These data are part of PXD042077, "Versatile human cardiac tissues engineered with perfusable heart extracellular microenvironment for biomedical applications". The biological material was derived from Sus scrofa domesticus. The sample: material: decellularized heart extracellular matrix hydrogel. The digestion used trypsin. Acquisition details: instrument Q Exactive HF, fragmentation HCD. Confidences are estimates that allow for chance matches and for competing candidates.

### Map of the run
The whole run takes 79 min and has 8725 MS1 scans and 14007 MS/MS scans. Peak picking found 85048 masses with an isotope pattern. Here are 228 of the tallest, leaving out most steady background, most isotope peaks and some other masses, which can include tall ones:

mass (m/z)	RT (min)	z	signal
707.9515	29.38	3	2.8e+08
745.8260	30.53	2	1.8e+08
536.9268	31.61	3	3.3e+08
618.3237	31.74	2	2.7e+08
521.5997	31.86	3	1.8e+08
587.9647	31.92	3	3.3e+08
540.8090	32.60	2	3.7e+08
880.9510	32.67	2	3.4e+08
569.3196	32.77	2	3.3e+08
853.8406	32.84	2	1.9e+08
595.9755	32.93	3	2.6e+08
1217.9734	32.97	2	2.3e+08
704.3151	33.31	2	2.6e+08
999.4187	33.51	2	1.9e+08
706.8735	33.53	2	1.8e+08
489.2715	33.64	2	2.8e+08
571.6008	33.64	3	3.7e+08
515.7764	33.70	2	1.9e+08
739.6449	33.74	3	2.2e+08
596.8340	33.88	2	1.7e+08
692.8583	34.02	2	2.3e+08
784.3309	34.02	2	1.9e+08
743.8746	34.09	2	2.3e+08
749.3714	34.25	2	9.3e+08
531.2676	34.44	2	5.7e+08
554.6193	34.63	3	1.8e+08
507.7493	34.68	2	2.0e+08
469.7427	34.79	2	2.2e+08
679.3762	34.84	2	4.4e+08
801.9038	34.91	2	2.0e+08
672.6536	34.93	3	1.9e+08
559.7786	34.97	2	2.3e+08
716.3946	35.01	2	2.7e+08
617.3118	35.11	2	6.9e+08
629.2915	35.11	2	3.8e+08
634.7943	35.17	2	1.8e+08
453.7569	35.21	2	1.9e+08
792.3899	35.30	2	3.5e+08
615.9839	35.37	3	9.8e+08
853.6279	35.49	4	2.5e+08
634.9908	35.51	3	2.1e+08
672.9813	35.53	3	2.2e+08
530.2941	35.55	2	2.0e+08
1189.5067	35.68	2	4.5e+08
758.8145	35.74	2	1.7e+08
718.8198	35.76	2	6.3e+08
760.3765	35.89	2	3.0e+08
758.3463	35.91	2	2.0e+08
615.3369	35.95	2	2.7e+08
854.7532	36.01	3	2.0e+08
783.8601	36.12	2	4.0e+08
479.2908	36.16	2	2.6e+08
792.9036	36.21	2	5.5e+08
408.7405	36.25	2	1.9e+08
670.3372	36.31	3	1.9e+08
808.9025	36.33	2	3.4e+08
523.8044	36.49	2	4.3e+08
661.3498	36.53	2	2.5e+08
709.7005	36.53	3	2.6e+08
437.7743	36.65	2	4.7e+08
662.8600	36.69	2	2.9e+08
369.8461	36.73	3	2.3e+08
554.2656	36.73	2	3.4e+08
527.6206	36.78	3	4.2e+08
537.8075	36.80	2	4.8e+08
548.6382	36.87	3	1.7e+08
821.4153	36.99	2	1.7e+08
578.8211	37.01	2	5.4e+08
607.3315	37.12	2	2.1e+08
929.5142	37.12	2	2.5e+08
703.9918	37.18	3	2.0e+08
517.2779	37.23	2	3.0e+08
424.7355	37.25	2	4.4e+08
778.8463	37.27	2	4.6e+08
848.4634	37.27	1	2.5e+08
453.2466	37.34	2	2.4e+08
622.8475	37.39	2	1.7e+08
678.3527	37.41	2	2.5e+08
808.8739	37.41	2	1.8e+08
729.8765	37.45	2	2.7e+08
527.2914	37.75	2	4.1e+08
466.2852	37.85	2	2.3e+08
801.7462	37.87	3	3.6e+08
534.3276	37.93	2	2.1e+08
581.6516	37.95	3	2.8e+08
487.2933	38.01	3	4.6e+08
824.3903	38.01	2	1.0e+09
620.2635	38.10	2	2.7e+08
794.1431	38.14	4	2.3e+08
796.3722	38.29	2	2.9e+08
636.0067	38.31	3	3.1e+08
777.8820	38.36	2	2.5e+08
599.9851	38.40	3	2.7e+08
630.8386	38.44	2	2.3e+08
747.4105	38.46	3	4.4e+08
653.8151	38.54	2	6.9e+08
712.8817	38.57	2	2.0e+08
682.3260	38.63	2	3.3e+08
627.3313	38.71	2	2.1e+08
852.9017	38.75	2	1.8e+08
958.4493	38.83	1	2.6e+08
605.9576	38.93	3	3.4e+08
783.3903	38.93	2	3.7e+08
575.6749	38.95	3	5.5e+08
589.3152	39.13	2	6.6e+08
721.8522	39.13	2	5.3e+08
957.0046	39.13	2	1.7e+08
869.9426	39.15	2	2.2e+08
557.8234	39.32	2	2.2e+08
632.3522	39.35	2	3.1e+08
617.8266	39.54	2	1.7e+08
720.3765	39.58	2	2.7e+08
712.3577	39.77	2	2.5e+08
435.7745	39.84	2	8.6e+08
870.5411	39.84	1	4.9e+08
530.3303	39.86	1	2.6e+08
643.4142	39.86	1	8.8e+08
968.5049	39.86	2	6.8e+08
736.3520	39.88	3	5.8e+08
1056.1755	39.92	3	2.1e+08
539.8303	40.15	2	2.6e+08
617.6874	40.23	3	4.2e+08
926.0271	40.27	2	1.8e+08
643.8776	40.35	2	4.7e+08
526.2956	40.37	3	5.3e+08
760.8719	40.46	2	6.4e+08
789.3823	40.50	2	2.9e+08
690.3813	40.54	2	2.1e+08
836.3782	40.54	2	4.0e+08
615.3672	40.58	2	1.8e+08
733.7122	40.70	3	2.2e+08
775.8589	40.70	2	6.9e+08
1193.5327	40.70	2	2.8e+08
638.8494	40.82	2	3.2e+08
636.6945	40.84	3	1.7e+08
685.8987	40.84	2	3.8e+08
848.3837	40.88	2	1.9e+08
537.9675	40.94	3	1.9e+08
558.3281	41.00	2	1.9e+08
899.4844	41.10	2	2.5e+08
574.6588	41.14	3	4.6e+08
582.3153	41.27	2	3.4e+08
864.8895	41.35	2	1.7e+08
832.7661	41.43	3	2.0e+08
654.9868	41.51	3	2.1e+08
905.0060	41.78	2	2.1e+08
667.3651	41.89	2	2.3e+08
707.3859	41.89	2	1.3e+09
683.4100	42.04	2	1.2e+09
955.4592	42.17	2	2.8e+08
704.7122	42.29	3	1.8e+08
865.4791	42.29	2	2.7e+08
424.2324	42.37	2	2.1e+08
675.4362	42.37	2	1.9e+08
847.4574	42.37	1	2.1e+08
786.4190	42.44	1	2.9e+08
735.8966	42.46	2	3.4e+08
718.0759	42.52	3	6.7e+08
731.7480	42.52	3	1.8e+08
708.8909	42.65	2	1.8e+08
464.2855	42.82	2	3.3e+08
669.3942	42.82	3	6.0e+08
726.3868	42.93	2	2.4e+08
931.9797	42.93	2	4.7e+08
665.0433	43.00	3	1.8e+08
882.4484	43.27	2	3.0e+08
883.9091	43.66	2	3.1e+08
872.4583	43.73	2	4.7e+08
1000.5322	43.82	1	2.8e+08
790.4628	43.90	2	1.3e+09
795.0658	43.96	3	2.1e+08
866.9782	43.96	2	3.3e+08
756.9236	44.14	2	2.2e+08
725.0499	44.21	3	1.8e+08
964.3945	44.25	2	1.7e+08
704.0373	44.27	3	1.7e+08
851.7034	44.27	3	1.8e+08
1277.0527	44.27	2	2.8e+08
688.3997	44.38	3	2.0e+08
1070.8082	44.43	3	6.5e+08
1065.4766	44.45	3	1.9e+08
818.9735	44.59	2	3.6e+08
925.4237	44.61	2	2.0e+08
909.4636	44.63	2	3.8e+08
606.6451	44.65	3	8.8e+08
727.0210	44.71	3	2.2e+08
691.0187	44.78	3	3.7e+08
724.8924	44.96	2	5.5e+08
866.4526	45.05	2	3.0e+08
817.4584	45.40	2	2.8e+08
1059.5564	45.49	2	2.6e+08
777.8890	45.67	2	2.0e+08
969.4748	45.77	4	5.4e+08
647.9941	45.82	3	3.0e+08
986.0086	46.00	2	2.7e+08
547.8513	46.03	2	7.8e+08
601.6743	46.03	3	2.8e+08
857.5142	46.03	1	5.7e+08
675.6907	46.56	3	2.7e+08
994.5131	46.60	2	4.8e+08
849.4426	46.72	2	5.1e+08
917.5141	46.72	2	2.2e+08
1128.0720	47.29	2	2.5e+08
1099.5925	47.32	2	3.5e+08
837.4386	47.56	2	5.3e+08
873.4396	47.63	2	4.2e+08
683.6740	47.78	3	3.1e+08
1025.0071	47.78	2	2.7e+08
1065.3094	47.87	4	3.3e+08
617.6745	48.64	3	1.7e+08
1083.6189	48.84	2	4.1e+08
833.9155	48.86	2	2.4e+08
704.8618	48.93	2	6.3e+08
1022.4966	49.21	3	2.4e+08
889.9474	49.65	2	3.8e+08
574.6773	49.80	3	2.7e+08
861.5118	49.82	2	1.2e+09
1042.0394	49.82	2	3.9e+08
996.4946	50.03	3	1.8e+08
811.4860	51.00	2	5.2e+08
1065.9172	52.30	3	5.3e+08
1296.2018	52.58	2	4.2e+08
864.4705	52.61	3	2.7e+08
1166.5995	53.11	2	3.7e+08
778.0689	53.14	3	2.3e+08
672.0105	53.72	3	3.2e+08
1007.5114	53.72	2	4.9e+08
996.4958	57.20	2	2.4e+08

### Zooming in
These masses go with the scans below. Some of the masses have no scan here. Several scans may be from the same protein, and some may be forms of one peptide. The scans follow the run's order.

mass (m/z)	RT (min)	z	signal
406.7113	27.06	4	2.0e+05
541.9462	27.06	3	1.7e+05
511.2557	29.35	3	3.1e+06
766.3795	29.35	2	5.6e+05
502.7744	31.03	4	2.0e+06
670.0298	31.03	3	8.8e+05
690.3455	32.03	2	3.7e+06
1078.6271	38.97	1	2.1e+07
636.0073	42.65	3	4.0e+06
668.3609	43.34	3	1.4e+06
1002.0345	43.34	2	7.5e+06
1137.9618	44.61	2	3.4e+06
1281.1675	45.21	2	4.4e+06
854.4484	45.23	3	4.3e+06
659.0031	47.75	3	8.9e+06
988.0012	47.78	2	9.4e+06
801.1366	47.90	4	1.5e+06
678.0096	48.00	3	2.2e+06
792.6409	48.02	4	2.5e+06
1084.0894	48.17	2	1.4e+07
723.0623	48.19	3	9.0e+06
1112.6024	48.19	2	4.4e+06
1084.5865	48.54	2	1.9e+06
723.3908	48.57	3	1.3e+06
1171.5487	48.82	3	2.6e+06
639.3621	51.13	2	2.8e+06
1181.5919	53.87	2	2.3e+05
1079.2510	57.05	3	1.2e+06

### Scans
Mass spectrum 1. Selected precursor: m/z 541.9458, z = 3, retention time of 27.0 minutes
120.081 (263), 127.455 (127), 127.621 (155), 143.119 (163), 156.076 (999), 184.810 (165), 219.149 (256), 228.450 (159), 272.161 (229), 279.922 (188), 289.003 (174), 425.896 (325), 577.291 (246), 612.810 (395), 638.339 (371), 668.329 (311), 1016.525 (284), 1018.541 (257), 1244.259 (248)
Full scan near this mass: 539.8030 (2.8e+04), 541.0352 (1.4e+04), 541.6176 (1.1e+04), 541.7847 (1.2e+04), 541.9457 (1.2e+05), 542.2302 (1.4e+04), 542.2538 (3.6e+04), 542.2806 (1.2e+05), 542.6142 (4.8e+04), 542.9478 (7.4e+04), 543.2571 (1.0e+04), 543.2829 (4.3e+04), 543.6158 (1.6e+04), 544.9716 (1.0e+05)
Best hit: TGLQAHVWRPGAGHH (0.90)
Marked peaks:
y1 156.08
y11^2+ 612.81
y12-NH3^2+ 668.33
y9 1016.53
y10^2+ 577.29
b3 272.16

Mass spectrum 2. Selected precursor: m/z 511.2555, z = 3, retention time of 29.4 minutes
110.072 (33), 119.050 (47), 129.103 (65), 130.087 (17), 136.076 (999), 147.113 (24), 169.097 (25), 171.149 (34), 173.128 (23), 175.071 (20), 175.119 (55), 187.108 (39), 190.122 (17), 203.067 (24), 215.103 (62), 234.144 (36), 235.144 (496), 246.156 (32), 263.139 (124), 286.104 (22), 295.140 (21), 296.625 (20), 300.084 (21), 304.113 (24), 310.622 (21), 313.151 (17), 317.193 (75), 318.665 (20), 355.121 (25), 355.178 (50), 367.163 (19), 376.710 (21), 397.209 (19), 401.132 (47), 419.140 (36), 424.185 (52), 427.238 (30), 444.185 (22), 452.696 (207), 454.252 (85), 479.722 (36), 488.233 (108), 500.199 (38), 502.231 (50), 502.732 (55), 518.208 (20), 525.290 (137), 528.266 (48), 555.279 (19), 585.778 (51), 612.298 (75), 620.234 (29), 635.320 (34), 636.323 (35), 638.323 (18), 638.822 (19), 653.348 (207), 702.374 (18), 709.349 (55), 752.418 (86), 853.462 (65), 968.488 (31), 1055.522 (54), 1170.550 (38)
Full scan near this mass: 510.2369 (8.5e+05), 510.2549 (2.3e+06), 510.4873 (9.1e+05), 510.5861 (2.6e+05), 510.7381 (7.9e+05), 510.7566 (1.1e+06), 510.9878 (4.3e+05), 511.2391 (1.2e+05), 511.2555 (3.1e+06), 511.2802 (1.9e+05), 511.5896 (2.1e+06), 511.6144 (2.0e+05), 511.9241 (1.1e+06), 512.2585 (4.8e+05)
Best hit: YVVDSDTVQAHAAR (0.99)
Marked peaks:
imm. Y 136.08
a2 235.14
y6 653.35
y5 525.29
b2 263.14
y7 752.42
y4 454.25
y3 317.19
y8 853.46
internal VD 215.10
y1 175.12
y10 1055.52
y11^2+ 585.78
y10^2+ 528.27
internal VD-CO 187.11
y11 1170.55
internal DSDT 419.14
y6-NH3 636.32
imm. H 110.07
y2 246.16
y9 968.49
y8^2+ 427.24
internal SDT 304.11
internal DS 203.07
internal SDT-H2O 286.10
y7^2+ 376.71
internal DS-CO 175.07
y6-NH3^2+ 318.67

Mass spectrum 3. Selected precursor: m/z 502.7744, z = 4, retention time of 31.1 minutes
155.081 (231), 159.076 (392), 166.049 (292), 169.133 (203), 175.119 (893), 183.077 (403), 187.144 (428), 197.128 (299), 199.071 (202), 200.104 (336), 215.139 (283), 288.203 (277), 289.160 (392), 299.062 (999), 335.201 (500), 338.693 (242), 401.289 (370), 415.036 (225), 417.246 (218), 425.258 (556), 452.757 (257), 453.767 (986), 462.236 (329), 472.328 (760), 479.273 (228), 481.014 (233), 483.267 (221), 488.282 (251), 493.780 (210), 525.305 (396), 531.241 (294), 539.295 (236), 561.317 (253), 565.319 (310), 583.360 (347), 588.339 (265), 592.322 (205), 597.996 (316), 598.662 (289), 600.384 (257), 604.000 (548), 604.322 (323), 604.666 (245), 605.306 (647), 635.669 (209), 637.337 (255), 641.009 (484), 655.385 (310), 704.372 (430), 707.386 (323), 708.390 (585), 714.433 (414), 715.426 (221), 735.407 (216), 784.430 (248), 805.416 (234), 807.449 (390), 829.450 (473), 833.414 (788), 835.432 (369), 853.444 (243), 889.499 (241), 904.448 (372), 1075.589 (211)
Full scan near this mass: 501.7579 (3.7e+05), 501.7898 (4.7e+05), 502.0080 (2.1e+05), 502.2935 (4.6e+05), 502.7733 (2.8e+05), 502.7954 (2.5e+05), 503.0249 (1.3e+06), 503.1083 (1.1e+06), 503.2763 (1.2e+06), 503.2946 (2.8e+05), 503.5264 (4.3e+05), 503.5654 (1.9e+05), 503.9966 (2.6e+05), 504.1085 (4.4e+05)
Best hit: ADRYVVEATPGPGLGPRPR (0.90)
Marked peaks:
y9^2+ 453.77
y1 175.12
b7 833.41
b5 605.31
y8^2+ 425.26
y10^3+ 335.20
b6 704.37
a2 159.08
b8 904.45
y5-NH3 565.32
y12^2+ 588.34
y9-NH3 889.50
a7 805.42
y10-NH3^2+ 493.78

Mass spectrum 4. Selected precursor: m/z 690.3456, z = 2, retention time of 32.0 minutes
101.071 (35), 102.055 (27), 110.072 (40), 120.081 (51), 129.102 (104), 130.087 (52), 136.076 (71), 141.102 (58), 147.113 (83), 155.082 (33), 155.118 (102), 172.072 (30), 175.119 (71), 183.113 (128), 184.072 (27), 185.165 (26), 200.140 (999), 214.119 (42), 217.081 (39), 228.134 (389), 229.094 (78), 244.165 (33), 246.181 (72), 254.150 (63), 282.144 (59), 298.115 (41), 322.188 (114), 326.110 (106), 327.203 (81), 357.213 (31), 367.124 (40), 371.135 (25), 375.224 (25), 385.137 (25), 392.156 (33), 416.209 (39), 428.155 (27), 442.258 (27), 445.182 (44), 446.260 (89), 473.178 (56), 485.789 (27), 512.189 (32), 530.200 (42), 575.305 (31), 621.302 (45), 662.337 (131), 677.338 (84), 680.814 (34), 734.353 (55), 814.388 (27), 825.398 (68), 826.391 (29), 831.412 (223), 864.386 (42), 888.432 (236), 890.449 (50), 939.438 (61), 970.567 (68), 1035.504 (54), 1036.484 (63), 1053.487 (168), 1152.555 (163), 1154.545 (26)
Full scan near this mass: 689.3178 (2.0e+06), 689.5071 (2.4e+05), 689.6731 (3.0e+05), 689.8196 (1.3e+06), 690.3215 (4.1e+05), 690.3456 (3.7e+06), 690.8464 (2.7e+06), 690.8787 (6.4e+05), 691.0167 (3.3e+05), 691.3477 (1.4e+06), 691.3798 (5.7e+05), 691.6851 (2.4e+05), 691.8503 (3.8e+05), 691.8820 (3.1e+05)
Best hit: NIVNNYSEAEVK (0.99)
Marked peaks:
a2 200.14
b2 228.13
y9 1053.49
y10 1152.56
y6 662.34
y1-H2O 129.10
y4 446.26
y1 147.11
b3 327.20
y2 246.18
imm. Y 136.08
y7 825.40
y8 939.44
y1-NH3 130.09
internal VN 214.12
internal SE 217.08
internal NNY 392.16
y5 575.31
y3-H2O 357.21
imm. E 102.06
y3 375.22
Probably mixed in: GGGGNFGPGPGSNFR (2+), giving b3 172.07, y1 175.12, b4 229.09, y2 322.19, y6 677.34, y8 831.41, y9 888.43, y10 1035.50

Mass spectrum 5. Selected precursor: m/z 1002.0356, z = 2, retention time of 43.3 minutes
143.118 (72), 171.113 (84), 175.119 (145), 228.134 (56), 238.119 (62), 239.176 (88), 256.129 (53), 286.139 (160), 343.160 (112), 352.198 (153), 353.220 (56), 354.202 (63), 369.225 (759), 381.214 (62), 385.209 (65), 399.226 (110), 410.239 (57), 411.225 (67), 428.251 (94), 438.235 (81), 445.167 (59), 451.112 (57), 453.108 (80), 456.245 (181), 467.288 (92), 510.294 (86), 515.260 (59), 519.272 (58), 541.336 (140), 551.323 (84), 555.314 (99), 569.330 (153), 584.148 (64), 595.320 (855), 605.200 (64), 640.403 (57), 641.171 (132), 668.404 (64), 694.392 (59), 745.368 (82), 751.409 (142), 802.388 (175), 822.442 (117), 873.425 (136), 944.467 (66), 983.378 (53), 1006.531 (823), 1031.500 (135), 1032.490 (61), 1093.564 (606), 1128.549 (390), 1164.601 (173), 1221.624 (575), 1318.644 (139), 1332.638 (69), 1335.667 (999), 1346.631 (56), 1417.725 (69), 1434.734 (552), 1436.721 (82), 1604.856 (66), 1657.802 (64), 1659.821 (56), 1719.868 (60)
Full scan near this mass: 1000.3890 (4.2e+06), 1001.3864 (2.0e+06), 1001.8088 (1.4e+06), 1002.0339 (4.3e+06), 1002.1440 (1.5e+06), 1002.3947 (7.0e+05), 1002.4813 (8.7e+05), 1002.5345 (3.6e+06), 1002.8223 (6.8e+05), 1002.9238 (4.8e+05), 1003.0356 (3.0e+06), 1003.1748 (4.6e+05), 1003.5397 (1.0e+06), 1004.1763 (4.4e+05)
Best hit: GLLDGLVNGASPSAGVPEPPR (0.99)
Marked peaks:
y14 1335.67
y5 595.32
y10 1006.53
y3 369.23
y11 1093.56
y13 1221.62
y15 1434.73
b5 456.25
y12 1164.60
internal LDG 286.14
b6 569.33
y3-NH3 352.20
y1 175.12
y7 751.41
a6 541.34
y14-NH3 1318.64
y8 822.44
internal ASPS 343.16
b4 399.23
a5 428.25
b2 171.11
b6-H2O 551.32
b5-H2O 438.24
a2 143.12
internal DGLV 385.21
b7 668.40
internal ASP-H2O 238.12
b4-H2O 381.21
y18 1719.87
y6 694.39
a7 640.40
internal AGV 228.13
internal ASP 256.13

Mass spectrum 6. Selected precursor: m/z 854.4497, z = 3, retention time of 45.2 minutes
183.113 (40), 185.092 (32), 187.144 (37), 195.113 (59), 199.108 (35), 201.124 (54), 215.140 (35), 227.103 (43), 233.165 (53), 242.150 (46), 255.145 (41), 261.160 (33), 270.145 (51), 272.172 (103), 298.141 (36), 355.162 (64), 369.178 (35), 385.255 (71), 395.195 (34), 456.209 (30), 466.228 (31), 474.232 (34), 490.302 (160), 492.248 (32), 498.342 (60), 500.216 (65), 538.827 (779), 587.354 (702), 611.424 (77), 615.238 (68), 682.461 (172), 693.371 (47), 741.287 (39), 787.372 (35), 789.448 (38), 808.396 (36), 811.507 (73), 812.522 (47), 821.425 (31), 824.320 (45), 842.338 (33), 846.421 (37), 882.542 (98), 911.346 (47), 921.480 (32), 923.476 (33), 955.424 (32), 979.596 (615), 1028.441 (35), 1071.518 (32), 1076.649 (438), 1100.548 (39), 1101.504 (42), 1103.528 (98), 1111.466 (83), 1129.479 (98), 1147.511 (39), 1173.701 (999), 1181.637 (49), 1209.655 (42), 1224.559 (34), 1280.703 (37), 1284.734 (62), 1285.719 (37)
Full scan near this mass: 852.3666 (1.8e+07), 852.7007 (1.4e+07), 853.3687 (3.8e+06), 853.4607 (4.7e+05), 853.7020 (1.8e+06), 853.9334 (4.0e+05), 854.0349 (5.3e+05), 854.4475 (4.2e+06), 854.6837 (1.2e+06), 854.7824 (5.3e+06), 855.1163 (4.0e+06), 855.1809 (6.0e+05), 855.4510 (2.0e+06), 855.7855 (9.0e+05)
Best hit: LSSPSWEDGSTLQPPPAEALLLPR (0.99)
Marked peaks:
y11 1173.70
y10^2+ 538.83
y11^2+ 587.35
y9 979.60
y10 1076.65
y6 682.46
y9^2+ 490.30
y2 272.17
y8 882.54
b11-H2O 1129.48
y5 611.42
y7 811.51
y3 385.26
internal PSWED 615.24
internal PSWE 500.22
y12-NH3 1284.73
y4 498.34
internal PP 195.11
b2 201.12
b3-H2O 270.15
internal LQ 242.15
y2-NH3 255.15
b2-H2O 183.11
internal TL-CO 187.14
internal PAE 298.14
internal PAEA 369.18
b10-H2O 1028.44
internal TL 215.14
internal PPAE 395.20
internal PPPAE 492.25
internal SP 185.09
internal PPAEA 466.23

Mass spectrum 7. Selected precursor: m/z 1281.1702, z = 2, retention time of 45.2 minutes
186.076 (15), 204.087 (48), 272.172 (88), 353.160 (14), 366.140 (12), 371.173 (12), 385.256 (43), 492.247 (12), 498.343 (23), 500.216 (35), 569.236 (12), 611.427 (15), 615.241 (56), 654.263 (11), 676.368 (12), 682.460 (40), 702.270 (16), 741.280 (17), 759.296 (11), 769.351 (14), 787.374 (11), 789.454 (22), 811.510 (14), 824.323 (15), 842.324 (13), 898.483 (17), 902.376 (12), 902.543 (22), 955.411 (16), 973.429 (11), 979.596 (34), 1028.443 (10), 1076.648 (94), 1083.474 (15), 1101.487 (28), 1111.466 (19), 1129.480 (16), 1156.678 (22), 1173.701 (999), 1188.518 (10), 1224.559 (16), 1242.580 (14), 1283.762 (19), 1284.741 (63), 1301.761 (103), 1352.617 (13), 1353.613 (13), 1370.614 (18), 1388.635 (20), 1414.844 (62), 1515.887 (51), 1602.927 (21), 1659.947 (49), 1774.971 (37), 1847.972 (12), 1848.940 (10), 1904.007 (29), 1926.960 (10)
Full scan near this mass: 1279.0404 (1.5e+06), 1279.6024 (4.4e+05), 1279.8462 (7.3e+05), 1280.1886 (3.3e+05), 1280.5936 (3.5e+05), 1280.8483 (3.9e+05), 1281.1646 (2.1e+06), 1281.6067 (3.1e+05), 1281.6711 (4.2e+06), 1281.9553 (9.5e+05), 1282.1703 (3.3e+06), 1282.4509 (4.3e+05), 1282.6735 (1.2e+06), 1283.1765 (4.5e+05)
The same neutral mass as scan 6, at another charge and at about the same time. Recurring here: that scan's y3, y4, y5, y6, y7, y9, y10 and y11.
Best hit: LSSPSWEDGSTLQPPPAEALLLPR (0.99)
Marked peaks:
y11 1173.70
y12 1301.76
y10 1076.65
y2 272.17
y12-NH3 1284.74
y13 1414.84
internal PSWED 615.24
y14 1515.89
y16 1659.95
y3 385.26
y6 682.46
y17 1774.97
internal PSWE 500.22
y9 979.60
y18 1904.01
y4 498.34
y11-NH3 1156.68
y15 1602.93
b13 1388.64
y12-H2O 1283.76
b13-H2O 1370.61
b11-H2O 1129.48
y5 611.43
b12-H2O 1242.58
internal PSW-H2O 353.16
b7-H2O 769.35
y7 811.51
internal PPPAE 492.25
internal PSW 371.17
b10-H2O 1028.44

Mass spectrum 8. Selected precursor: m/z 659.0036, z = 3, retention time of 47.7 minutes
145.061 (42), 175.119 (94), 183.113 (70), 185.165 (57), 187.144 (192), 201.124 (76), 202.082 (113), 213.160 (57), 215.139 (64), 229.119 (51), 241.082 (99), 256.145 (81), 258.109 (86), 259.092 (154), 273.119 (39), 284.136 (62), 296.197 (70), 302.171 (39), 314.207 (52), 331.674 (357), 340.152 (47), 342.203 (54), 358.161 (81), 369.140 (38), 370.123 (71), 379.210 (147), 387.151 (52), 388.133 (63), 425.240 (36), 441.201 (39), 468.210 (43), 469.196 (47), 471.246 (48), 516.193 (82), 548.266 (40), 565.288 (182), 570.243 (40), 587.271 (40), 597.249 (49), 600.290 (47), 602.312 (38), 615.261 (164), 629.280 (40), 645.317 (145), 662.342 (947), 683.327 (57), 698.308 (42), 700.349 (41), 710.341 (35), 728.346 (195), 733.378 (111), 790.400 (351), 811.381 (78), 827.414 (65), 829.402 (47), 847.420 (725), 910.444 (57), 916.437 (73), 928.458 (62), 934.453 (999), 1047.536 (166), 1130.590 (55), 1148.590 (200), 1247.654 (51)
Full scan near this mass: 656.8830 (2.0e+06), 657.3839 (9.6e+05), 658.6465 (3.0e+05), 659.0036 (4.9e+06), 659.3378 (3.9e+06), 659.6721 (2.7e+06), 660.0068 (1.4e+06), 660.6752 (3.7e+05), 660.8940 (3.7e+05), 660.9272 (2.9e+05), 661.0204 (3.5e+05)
Best hit: GAEEEVLVTLSGGAPWGFR (0.99)
Marked peaks:
y9 934.45
y5 662.34
y8 847.42
y5^2+ 331.67
y7 790.40
y11 1148.59
b7 728.35
internal TL-CO 187.14
y4 565.29
y10 1047.54
b6 615.26
internal EE 259.09
y3 379.21
y5-NH3 645.32
internal SGG 202.08
y6 733.38
internal EE-H2O 241.08
y1 175.12
b3 258.11
b5 516.19
internal EEV 358.16
internal VT 201.12
y9-H2O 916.44
internal EEE-H2O 370.12
internal VT-H2O 183.11
internal LVT-H2O 296.20
b8 827.41
internal TL 215.14
internal EEE 388.13
b9 928.46
internal VL 213.16
b9-H2O 910.44
internal VL-CO 185.17
internal EVL 342.20
internal LVT 314.21
b4 387.15
internal EV 229.12
y12 1247.65
b6-H2O 597.25
internal EEVL 471.25
internal EEV-H2O 340.15
internal SG 145.06
a7 700.35
a6 587.27
y4-NH3 548.27
internal TLS 302.17
internal SGGA 273.12
b4-H2O 369.14
b7-H2O 710.34

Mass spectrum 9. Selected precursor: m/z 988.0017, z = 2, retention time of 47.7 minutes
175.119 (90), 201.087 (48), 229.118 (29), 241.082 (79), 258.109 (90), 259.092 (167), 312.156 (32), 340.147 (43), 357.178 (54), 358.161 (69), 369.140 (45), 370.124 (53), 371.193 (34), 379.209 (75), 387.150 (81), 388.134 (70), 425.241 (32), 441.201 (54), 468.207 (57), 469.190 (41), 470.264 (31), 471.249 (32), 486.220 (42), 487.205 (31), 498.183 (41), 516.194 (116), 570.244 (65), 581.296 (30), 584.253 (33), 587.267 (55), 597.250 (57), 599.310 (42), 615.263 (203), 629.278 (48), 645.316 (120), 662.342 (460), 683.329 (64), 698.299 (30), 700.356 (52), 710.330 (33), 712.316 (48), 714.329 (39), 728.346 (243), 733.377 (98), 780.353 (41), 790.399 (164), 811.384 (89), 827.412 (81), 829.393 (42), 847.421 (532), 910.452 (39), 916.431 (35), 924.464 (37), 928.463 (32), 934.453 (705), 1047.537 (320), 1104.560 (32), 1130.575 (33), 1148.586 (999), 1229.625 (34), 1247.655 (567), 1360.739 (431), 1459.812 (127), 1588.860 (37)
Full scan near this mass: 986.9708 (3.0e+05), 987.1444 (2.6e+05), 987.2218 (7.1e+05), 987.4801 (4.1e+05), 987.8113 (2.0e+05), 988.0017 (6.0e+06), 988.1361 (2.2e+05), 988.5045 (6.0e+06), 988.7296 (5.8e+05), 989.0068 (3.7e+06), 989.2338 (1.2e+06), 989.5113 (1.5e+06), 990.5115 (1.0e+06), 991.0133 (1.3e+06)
Same neutral mass as scan 8, in a different charge state and at about the same time. Shared peaks include that scan's y5, y6, y7, y8, y9, y10, y11 and y12.
Best hit: GAEEEVLVTLSGGAPWGFR (0.99)
Marked peaks:
y11 1148.59
y9 934.45
y12 1247.66
y8 847.42
y5 662.34
y13 1360.74
y10 1047.54
b7 728.35
b6 615.26
internal EE 259.09
y7 790.40
y14 1459.81
y5-NH3 645.32
b5 516.19
y6 733.38
y1 175.12
b3 258.11
b4 387.15
b8 827.41
internal EE-H2O 241.08
y3 379.21
internal EEE 388.13
internal EEV 358.16
b6-H2O 597.25
a6 587.27
internal EEE-H2O 370.12
a7 700.36
internal AE 201.09
b4-H2O 369.14
b5-H2O 498.18
b9-H2O 910.45
y15 1588.86
b7-H2O 710.33
y11-H2O 1130.58
internal EEVL 471.25
b9 928.46
internal EEEV 487.21
internal EV 229.12

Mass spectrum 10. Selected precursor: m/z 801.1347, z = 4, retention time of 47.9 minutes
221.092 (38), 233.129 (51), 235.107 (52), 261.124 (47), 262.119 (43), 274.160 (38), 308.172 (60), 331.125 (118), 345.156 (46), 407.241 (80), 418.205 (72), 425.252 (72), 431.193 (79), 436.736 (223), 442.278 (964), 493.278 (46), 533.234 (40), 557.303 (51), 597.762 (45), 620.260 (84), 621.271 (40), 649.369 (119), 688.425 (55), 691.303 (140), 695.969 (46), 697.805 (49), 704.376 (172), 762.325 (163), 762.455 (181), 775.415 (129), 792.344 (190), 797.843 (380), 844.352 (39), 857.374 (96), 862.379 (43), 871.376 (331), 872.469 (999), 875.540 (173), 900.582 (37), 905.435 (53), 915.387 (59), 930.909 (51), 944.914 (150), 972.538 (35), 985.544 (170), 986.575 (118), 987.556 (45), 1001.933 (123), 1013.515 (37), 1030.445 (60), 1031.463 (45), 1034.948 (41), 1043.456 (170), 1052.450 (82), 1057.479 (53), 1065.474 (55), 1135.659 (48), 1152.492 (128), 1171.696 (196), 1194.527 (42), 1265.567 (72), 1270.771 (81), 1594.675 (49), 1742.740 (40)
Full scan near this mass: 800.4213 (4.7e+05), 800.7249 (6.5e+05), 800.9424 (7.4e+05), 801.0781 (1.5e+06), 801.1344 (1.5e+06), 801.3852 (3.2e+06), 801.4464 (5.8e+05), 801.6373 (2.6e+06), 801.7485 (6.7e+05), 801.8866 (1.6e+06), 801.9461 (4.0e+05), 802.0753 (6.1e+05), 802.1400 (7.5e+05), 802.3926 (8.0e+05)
Best hit: GYLEDEHAAAHAEEAFFNTILPAFDPAVR (0.90)
Marked peaks:
y8 872.47
y4 442.28
b15^2+ 797.84
b16^2+ 871.38
y8^2+ 436.74
y6 704.38
b19-H2O^2+ 1043.46
y9 985.54
b14^2+ 762.33
b17^2+ 944.91
y7 775.42
b18^2+ 1001.93
b19^2+ 1052.45
internal PAFD 431.19
y4-NH3 425.25
b12 1265.57
b8 915.39
y5 557.30
b15 1594.68
b13^2+ 697.81
y9^2+ 493.28
b11^2+ 597.76
internal FN 262.12
b16-H2O^2+ 862.38
b11 1194.53
b7 844.35
b2 221.09

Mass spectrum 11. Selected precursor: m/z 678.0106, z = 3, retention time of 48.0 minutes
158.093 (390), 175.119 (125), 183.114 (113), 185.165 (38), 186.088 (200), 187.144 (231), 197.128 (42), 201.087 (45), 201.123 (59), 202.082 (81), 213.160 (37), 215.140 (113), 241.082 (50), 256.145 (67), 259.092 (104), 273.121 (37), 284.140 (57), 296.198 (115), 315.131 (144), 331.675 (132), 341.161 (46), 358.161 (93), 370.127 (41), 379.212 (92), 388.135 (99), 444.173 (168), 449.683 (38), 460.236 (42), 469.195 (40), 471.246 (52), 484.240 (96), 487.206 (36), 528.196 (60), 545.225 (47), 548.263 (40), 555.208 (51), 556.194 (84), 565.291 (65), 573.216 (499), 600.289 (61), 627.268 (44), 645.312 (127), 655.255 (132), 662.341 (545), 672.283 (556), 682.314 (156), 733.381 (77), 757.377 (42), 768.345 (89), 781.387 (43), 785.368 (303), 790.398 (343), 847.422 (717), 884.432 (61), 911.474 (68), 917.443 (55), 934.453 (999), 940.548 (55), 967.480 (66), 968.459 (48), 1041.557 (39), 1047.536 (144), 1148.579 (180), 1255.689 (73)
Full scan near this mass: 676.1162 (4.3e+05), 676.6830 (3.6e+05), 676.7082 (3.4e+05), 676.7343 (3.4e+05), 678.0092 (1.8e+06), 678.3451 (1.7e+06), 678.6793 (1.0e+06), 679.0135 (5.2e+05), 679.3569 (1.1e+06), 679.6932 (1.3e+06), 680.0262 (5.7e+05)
Against scan 8, this peptide measures about 57.02 Da heavier. The peaks in common include that scan's y5, y5^2+, y6, y7, y8, y9, y10 and y11. Moved by the same mass: scan 8's b3 to 315.13, b4 to 444.17, b5 to 573.22, b6 to 672.28, b7 to 785.37.
Best hit: [Carbamidomethyl]-GAEEEVLVTLSGGAPWGFR (0.70); other (0.30)
Marked peaks:
y9 934.45
y8 847.42
b6 672.28
y5 662.34
b5 573.22
a2 158.09
y7 790.40
b7 785.37
internal TL-CO 187.14
b2 186.09
y11 1148.58
b4 444.17
b3 315.13
y10 1047.54
y5^2+ 331.68
y5-NH3 645.31
y1 175.12
internal TL 215.14
internal VT-H2O 183.11
internal EE 259.09
internal EEE 388.14
internal EEV 358.16
y3 379.21
internal SGG 202.08
y6 733.38
internal PW-CO 256.15
b9-H2O 967.48
y4 565.29
b8 884.43
internal VT 201.12
internal PW 284.14
internal EEVL 471.25
b5-H2O 555.21
internal EE-H2O 241.08
internal PWG 341.16
internal AE 201.09
internal TL-H2O 197.13
a7 757.38
internal EEE-H2O 370.13
y4-NH3 548.26
internal VL-CO 185.17
internal VL 213.16
internal SGGA 273.12
internal EEEV 487.21

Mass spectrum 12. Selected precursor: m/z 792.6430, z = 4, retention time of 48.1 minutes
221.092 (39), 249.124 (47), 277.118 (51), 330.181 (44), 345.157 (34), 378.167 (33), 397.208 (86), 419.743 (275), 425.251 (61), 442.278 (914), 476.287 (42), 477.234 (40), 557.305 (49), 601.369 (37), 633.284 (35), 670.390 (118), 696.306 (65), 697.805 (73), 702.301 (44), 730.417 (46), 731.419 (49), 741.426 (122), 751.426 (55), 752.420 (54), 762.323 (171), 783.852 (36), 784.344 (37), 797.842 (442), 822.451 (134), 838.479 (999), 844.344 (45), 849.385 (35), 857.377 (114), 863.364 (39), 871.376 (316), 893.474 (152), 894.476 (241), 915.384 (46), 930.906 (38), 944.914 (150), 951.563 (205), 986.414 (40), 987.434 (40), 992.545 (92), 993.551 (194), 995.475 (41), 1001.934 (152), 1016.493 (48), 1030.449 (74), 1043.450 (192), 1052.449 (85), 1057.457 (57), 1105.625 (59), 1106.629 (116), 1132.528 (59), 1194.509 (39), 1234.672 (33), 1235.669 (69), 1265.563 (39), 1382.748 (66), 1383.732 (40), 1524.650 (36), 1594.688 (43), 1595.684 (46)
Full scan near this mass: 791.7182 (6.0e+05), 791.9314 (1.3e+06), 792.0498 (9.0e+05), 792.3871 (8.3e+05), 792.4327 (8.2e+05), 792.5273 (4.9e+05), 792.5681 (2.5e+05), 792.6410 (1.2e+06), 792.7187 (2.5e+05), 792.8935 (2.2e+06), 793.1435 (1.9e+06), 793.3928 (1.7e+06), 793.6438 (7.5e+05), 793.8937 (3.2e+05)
Best hit: GYLEDEHAAAHAEEAFFNTILPALDPAVR (0.99)
Marked peaks:
y8 838.48
y4 442.28
b15^2+ 797.84
b16^2+ 871.38
y8^2+ 419.74
y9 951.56
b19-H2O^2+ 1043.45
b14^2+ 762.32
b18^2+ 1001.93
b17^2+ 944.91
y7 741.43
y6 670.39
internal PALD 397.21
b19^2+ 1052.45
b13^2+ 697.81
y4-NH3 425.25
b10 1057.46
y5 557.31
b15 isotope 1595.68
b8 915.38
b7 844.34
b15 1594.69
y9^2+ 476.29
b9 986.41
b12 1265.56
b11 1194.51
b2 221.09
b12^2+ 633.28
Probably mixed in: VTFELVYEELLAR (2+), giving b4 477.23, y5 601.37, y7 893.47, y8 992.55, y9 1105.63, y10 1234.67

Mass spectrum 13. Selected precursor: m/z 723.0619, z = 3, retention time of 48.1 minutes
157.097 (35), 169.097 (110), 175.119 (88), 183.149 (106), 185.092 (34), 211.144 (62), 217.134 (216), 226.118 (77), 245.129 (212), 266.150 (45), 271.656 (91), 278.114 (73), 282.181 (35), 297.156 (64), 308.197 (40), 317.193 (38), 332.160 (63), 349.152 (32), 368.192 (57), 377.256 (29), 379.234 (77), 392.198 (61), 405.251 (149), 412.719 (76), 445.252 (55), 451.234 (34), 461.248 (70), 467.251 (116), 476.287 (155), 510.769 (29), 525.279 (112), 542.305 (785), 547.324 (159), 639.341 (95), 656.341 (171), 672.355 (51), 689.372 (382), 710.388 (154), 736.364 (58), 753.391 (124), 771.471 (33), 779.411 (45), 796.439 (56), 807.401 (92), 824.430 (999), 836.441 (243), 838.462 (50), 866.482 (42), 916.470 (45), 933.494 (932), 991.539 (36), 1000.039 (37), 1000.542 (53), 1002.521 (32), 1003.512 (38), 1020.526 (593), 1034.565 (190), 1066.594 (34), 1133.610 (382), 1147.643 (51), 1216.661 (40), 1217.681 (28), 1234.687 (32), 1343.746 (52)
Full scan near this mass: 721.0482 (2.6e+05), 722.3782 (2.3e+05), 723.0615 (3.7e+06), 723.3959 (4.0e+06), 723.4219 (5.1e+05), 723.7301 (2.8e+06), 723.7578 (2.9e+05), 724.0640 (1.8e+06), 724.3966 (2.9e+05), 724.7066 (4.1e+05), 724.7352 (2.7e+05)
Best hit: APPPIAYNPLLSPFFPQAAR (0.98)
Marked peaks:
b8 824.43
y8 933.49
y5 542.31
y9 1020.53
y10 1133.61
y6 689.37
y7 836.44
internal PF-CO 217.13
internal PF 245.13
b10 1034.57
internal PPIAYN 656.34
b6 547.32
b5 476.29
b7 710.39
internal PPPI 405.25
y8^2+ 467.25
y5-NH3 525.28
b2 169.10
internal PI-CO 183.15
b8-NH3 807.40
y5^2+ 271.66
y1 175.12
internal PPIA 379.23
internal PQ 226.12
internal YN 278.11
internal PQA 297.16
internal SPF 332.16
internal PI 211.14
internal PFF 392.20
internal PQAA 368.19
a8 796.44
y4 445.25
y18^2+ isotope 1000.54
y12 1343.75
b11 1147.64
b3 266.15
y8-NH3 916.47
internal PPI 308.20
y3 317.19
y18^2+ 1000.04
y18-NH3^2+ 991.54
internal SP-CO 157.10
internal PIA 282.18
internal SP 185.09
b12 1234.69
y9-H2O 1002.52
internal AYN 349.15
y9^2+ 510.77

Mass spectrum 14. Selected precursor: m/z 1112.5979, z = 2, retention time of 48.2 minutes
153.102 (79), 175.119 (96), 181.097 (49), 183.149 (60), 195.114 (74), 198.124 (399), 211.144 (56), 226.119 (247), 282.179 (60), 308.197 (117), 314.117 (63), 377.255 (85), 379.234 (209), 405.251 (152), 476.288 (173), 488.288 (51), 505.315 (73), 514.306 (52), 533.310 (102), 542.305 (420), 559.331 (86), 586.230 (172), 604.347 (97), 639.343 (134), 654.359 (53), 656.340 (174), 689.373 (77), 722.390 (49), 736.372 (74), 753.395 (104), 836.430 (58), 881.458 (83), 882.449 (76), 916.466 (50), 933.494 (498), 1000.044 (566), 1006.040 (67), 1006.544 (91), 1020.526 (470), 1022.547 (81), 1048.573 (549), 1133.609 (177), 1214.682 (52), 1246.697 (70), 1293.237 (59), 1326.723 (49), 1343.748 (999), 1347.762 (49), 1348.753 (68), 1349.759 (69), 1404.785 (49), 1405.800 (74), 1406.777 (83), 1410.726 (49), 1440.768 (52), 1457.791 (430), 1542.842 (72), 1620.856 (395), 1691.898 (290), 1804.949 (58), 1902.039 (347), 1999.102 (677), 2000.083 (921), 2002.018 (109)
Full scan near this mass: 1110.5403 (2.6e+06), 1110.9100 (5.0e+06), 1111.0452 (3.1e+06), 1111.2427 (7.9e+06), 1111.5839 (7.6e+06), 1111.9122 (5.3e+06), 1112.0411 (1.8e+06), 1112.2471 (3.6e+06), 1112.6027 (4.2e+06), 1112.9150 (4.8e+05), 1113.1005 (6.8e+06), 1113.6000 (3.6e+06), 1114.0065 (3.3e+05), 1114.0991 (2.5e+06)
Relative to scan 13, this peptide measures about 57.02 Da heavier. Shared peaks include scan 13's y1, y5, y6, y8, y9, y10, y12 and y18^2+. Shifted by that mass: that scan's b2 to 226.12, b5 to 533.31, b6 to 604.35, b8 to 881.46.
Best hit: [Carbamidomethyl]-APPPIAYNPLLSPFFPQAAR (0.75); other (0.25)
Marked peaks:
y12 1343.75
y18 1999.10
y18^2+ 1000.04
y19^2+ 1048.57
y8 933.49
y9 1020.53
y13 1457.79
y5 542.31
a2 198.12
y14 1620.86
y17 1902.04
y15 1691.90
b2 226.12
internal PPIA 379.23
y10 1133.61
internal PPIAYN 656.34
internal PPPIA 476.29
internal PPPI 405.25
internal PPI 308.20
b5 533.31
b6 604.35
y1 175.12
b8 881.46
y6 689.37
internal PP 195.11
a5 505.32
y11 1246.70
internal PI-CO 183.15
internal PI 211.14
y13-NH3 1440.77
y8-NH3 916.47
y12-NH3 1326.72

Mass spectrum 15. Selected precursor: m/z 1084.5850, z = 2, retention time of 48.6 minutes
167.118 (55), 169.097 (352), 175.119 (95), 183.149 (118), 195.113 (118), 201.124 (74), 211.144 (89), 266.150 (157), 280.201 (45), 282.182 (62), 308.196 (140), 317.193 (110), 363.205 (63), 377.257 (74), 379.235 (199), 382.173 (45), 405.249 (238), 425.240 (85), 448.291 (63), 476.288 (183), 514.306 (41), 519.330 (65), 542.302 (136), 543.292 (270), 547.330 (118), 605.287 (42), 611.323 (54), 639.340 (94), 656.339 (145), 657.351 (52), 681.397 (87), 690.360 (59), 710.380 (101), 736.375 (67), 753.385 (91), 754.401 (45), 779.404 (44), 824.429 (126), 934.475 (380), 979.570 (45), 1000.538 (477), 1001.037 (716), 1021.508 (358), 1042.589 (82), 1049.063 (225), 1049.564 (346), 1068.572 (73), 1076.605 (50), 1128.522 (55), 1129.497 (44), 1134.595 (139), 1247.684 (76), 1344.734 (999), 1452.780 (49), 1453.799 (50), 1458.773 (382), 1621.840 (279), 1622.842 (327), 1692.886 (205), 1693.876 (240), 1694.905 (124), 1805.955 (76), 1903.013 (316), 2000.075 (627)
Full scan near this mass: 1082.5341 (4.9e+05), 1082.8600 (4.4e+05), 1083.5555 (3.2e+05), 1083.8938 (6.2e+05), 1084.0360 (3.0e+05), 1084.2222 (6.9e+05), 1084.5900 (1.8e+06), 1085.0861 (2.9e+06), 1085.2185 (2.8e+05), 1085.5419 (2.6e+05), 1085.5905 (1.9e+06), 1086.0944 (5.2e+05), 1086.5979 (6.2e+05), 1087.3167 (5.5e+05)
Relative to scan 13, the neutral mass is about 0.99 Da heavier. Shared peaks include that scan's b2, b3, b5, b6, b7, b8, y1 and y3. Shifted by that mass: scan 13's y5 to 543.29, y6 to 690.36, y8 to 934.48, y9 to 1021.51, y10 to 1134.60.
Best hit: APPPIAYNPLLSPFFPQ[Deamidated]AAR (0.95)
Marked peaks:
y12 1344.73
y18^2+ isotope 1001.04
y18 2000.08
y18^2+ 1000.54
y13 1458.77
y8 934.48
y9 1021.51
b2 169.10
y19^2+ isotope 1049.56
y14 isotope 1622.84
y17 1903.01
y14 1621.84
y5 543.29
y15 isotope 1693.88
internal PPPI 405.25
y19^2+ 1049.06
y15 1692.89
internal PPIA 379.24
b5 476.29
b3 266.15
internal PPIAYN 656.34
internal PPI 308.20
y10 1134.60
internal PPIAY 542.30
b8 824.43
internal PP 195.11
internal PI-CO 183.15
b6 547.33
y3 317.19
b7 710.38
y1 175.12
internal PI 211.14
y11 1247.68
y16 1805.96
internal LS 201.12
a6 519.33
b4 363.21
a5 448.29
internal PIA 282.18
y6 690.36
internal PP-CO 167.12

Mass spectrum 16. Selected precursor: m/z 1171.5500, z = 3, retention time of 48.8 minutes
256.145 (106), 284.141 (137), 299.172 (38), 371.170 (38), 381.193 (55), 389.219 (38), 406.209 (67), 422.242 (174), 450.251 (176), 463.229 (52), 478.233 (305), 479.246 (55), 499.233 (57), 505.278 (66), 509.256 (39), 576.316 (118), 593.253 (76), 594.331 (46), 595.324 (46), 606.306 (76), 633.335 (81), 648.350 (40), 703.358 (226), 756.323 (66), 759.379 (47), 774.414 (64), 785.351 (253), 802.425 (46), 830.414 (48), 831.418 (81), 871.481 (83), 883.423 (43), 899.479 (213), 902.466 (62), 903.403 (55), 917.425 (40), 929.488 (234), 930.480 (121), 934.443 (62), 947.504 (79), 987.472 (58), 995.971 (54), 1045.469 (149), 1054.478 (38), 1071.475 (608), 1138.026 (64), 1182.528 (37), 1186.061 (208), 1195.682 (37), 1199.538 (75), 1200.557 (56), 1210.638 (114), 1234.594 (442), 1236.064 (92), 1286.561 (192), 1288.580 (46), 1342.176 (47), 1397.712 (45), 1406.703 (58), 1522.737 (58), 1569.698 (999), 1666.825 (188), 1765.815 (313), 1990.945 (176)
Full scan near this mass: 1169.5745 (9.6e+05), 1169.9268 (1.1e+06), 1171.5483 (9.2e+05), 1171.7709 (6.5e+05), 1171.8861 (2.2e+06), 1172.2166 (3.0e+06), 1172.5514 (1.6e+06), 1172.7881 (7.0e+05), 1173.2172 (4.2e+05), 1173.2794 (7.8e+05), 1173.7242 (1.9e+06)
Best hit: AVSS[Phospho]PVAGPAQPPPWPQPVPWSQPAFYDSSER (0.70); AVS[Phospho]SPVAGPAQPPPWPQPVPWSQPAFYDSSER (0.15)
Marked peaks under the best match:
y13 1569.70
y9 1071.48
y21^2+ 1234.59
y15 1765.82
y4 478.23
y13^2+ 785.35
internal PPPWPQ 703.36
y20^2+ 1186.06
y11 1286.56
y17 1990.95
internal PQPV 422.24
b11 1045.47
internal PW 284.14
internal PW-CO 256.15
b11-H3PO4 947.50
y5 593.25
internal PPWPQ 606.31
y10 1199.54
y6 756.32
y17-NH3^2+ 987.47
b15 1522.74
internal PWSQ 499.23
internal PPW 381.19
y17^2+ 995.97
b7-H3PO4 594.33
y15^2+ 883.42
b10 917.43
internal PWPQ 509.26
internal PWS 371.17
y10-NH3 1182.53

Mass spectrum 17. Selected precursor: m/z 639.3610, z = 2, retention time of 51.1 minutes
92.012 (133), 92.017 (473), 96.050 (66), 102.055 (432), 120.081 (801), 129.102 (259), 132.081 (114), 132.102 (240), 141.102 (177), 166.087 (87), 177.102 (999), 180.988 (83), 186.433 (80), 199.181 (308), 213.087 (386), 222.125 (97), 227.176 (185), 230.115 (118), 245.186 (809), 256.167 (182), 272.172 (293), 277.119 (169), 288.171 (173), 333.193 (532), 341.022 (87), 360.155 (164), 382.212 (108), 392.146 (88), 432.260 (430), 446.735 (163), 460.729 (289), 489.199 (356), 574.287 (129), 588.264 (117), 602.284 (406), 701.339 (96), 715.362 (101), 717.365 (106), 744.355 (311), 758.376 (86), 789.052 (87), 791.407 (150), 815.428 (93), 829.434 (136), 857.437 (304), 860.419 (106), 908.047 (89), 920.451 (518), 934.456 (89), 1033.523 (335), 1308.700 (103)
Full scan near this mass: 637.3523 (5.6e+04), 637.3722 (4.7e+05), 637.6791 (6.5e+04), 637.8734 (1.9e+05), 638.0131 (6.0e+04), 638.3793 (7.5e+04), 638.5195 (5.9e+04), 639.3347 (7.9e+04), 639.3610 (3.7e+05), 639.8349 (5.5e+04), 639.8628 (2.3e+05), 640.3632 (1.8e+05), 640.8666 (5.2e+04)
Best hit: no reliable match

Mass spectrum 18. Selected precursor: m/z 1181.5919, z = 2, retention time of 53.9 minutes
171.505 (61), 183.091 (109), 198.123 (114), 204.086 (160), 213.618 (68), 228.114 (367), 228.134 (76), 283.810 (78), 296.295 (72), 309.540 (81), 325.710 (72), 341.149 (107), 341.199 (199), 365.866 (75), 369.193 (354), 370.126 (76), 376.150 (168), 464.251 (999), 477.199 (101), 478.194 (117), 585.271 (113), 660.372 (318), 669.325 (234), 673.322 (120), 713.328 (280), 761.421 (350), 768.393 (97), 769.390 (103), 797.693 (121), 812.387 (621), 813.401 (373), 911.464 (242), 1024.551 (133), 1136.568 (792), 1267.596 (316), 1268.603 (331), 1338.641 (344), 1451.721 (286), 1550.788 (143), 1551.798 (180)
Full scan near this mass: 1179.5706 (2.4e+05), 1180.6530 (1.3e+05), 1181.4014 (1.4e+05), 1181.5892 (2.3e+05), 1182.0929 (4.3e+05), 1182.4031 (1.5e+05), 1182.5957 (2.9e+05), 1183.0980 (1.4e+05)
Best hit: unknown

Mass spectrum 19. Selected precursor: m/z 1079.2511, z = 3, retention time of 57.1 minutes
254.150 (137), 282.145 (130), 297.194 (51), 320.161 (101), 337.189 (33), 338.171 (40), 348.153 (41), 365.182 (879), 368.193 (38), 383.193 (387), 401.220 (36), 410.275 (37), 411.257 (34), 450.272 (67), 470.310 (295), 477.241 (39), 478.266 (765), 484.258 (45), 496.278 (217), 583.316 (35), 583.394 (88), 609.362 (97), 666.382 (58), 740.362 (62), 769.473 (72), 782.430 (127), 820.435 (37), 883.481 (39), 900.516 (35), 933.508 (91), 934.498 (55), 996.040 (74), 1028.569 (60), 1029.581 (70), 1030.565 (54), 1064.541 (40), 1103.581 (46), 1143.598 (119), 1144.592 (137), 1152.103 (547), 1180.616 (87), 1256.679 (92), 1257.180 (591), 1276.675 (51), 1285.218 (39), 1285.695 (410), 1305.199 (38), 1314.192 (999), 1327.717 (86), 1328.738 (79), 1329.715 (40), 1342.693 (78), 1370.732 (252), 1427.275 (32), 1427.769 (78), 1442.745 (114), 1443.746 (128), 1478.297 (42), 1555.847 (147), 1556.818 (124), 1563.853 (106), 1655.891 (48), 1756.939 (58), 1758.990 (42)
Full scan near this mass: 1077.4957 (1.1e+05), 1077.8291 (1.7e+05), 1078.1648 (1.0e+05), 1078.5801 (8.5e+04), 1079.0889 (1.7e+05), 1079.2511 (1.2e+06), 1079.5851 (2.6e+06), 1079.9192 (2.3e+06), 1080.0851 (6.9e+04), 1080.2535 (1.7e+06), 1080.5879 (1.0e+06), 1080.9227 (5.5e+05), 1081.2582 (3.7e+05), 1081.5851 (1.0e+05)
Best hit: no confident match

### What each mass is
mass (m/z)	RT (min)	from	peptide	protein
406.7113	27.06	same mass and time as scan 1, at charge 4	TGLQAHVWRPGAGHH	Synaptopodin 2-like protein (A0A480SCG7)
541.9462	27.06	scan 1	TGLQAHVWRPGAGHH	Synaptopodin 2-like protein (A0A480SCG7)
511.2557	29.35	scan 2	YVVDSDTVQAHAAR	SYNPO2
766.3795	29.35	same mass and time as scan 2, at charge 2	YVVDSDTVQAHAAR	SYNPO2
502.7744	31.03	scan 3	ADRYVVEATPGPGLGPRPR	Synaptopodin 2-like protein (A0A480SCG7)
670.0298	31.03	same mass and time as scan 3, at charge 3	ADRYVVEATPGPGLGPRPR	Synaptopodin 2-like protein (A0A480SCG7)
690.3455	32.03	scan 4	NIVNNYSEAEVK	EPN2
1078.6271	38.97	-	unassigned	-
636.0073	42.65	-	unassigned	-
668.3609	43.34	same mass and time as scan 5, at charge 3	GLLDGLVNGASPSAGVPEPPR	Synaptopodin 2-like protein (A0A480SCG7)
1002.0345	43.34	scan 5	GLLDGLVNGASPSAGVPEPPR	Synaptopodin 2-like protein (A0A480SCG7)
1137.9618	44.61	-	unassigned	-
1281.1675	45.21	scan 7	LSSPSWEDGSTLQPPPAEALLLPR	Synaptopodin 2-like protein (A0A480SCG7)
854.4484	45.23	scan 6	LSSPSWEDGSTLQPPPAEALLLPR	Synaptopodin 2-like protein (A0A480SCG7)
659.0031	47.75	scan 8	GAEEEVLVTLSGGAPWGFR	Synaptopodin 2-like protein (A0A480SCG7)
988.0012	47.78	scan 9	GAEEEVLVTLSGGAPWGFR	Synaptopodin 2-like protein (A0A480SCG7)
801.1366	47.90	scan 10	GYLEDEHAAAHAEEAFFNTILPAFDPAVR	APOBEC2
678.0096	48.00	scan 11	[Carbamidomethyl]-GAEEEVLVTLSGGAPWGFR (uncertain)	Synaptopodin 2-like protein (A0A480SCG7), if the peptide is right
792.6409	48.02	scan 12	GYLEDEHAAAHAEEAFFNTILPALDPAVR	a variant or close relative of APOBEC2
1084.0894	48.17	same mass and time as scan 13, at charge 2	APPPIAYNPLLSPFFPQAAR	Synaptopodin 2-like protein (A0A480SCG7)
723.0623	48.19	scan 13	APPPIAYNPLLSPFFPQAAR	Synaptopodin 2-like protein (A0A480SCG7)
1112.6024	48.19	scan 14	[Carbamidomethyl]-APPPIAYNPLLSPFFPQAAR (uncertain)	Synaptopodin 2-like protein (A0A480SCG7), if the peptide is right
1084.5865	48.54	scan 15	APPPIAYNPLLSPFFPQ[Deamidated]AAR	Synaptopodin 2-like protein (A0A480SCG7)
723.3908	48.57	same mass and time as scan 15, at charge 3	APPPIAYNPLLSPFFPQ[Deamidated]AAR	Synaptopodin 2-like protein (A0A480SCG7)
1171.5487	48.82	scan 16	AVSS[Phospho]PVAGPAQPPPWPQPVPWSQPAFYDSSER (site uncertain)	SYNPO2
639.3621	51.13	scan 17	unassigned	-
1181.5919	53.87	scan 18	unassigned	-
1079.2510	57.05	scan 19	unassigned	-

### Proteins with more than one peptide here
- Scans 1, 3, 5, 6, 7, 8, 9, 13 and 15: 6 peptides of Synaptopodin 2-like protein (A0A480SCG7). These scans cover residues 2-20, 199-222, 734-754, 770-788, 808-827 and 964-978 of its 978 residues. Scans 11 and 14 may belong here too.
- Scans 2 and 16: 2 peptides of Synaptopodin-2 (SYNPO2, A0A4X1V8J5). These scans cover residues 632-663 and 883-896 of its 1261 residues.
- Scans 10 and 12: 2 peptides of mRNA(cytosine(6666)) deaminase (APOBEC2, A0A8D0XF77) or of its close relatives.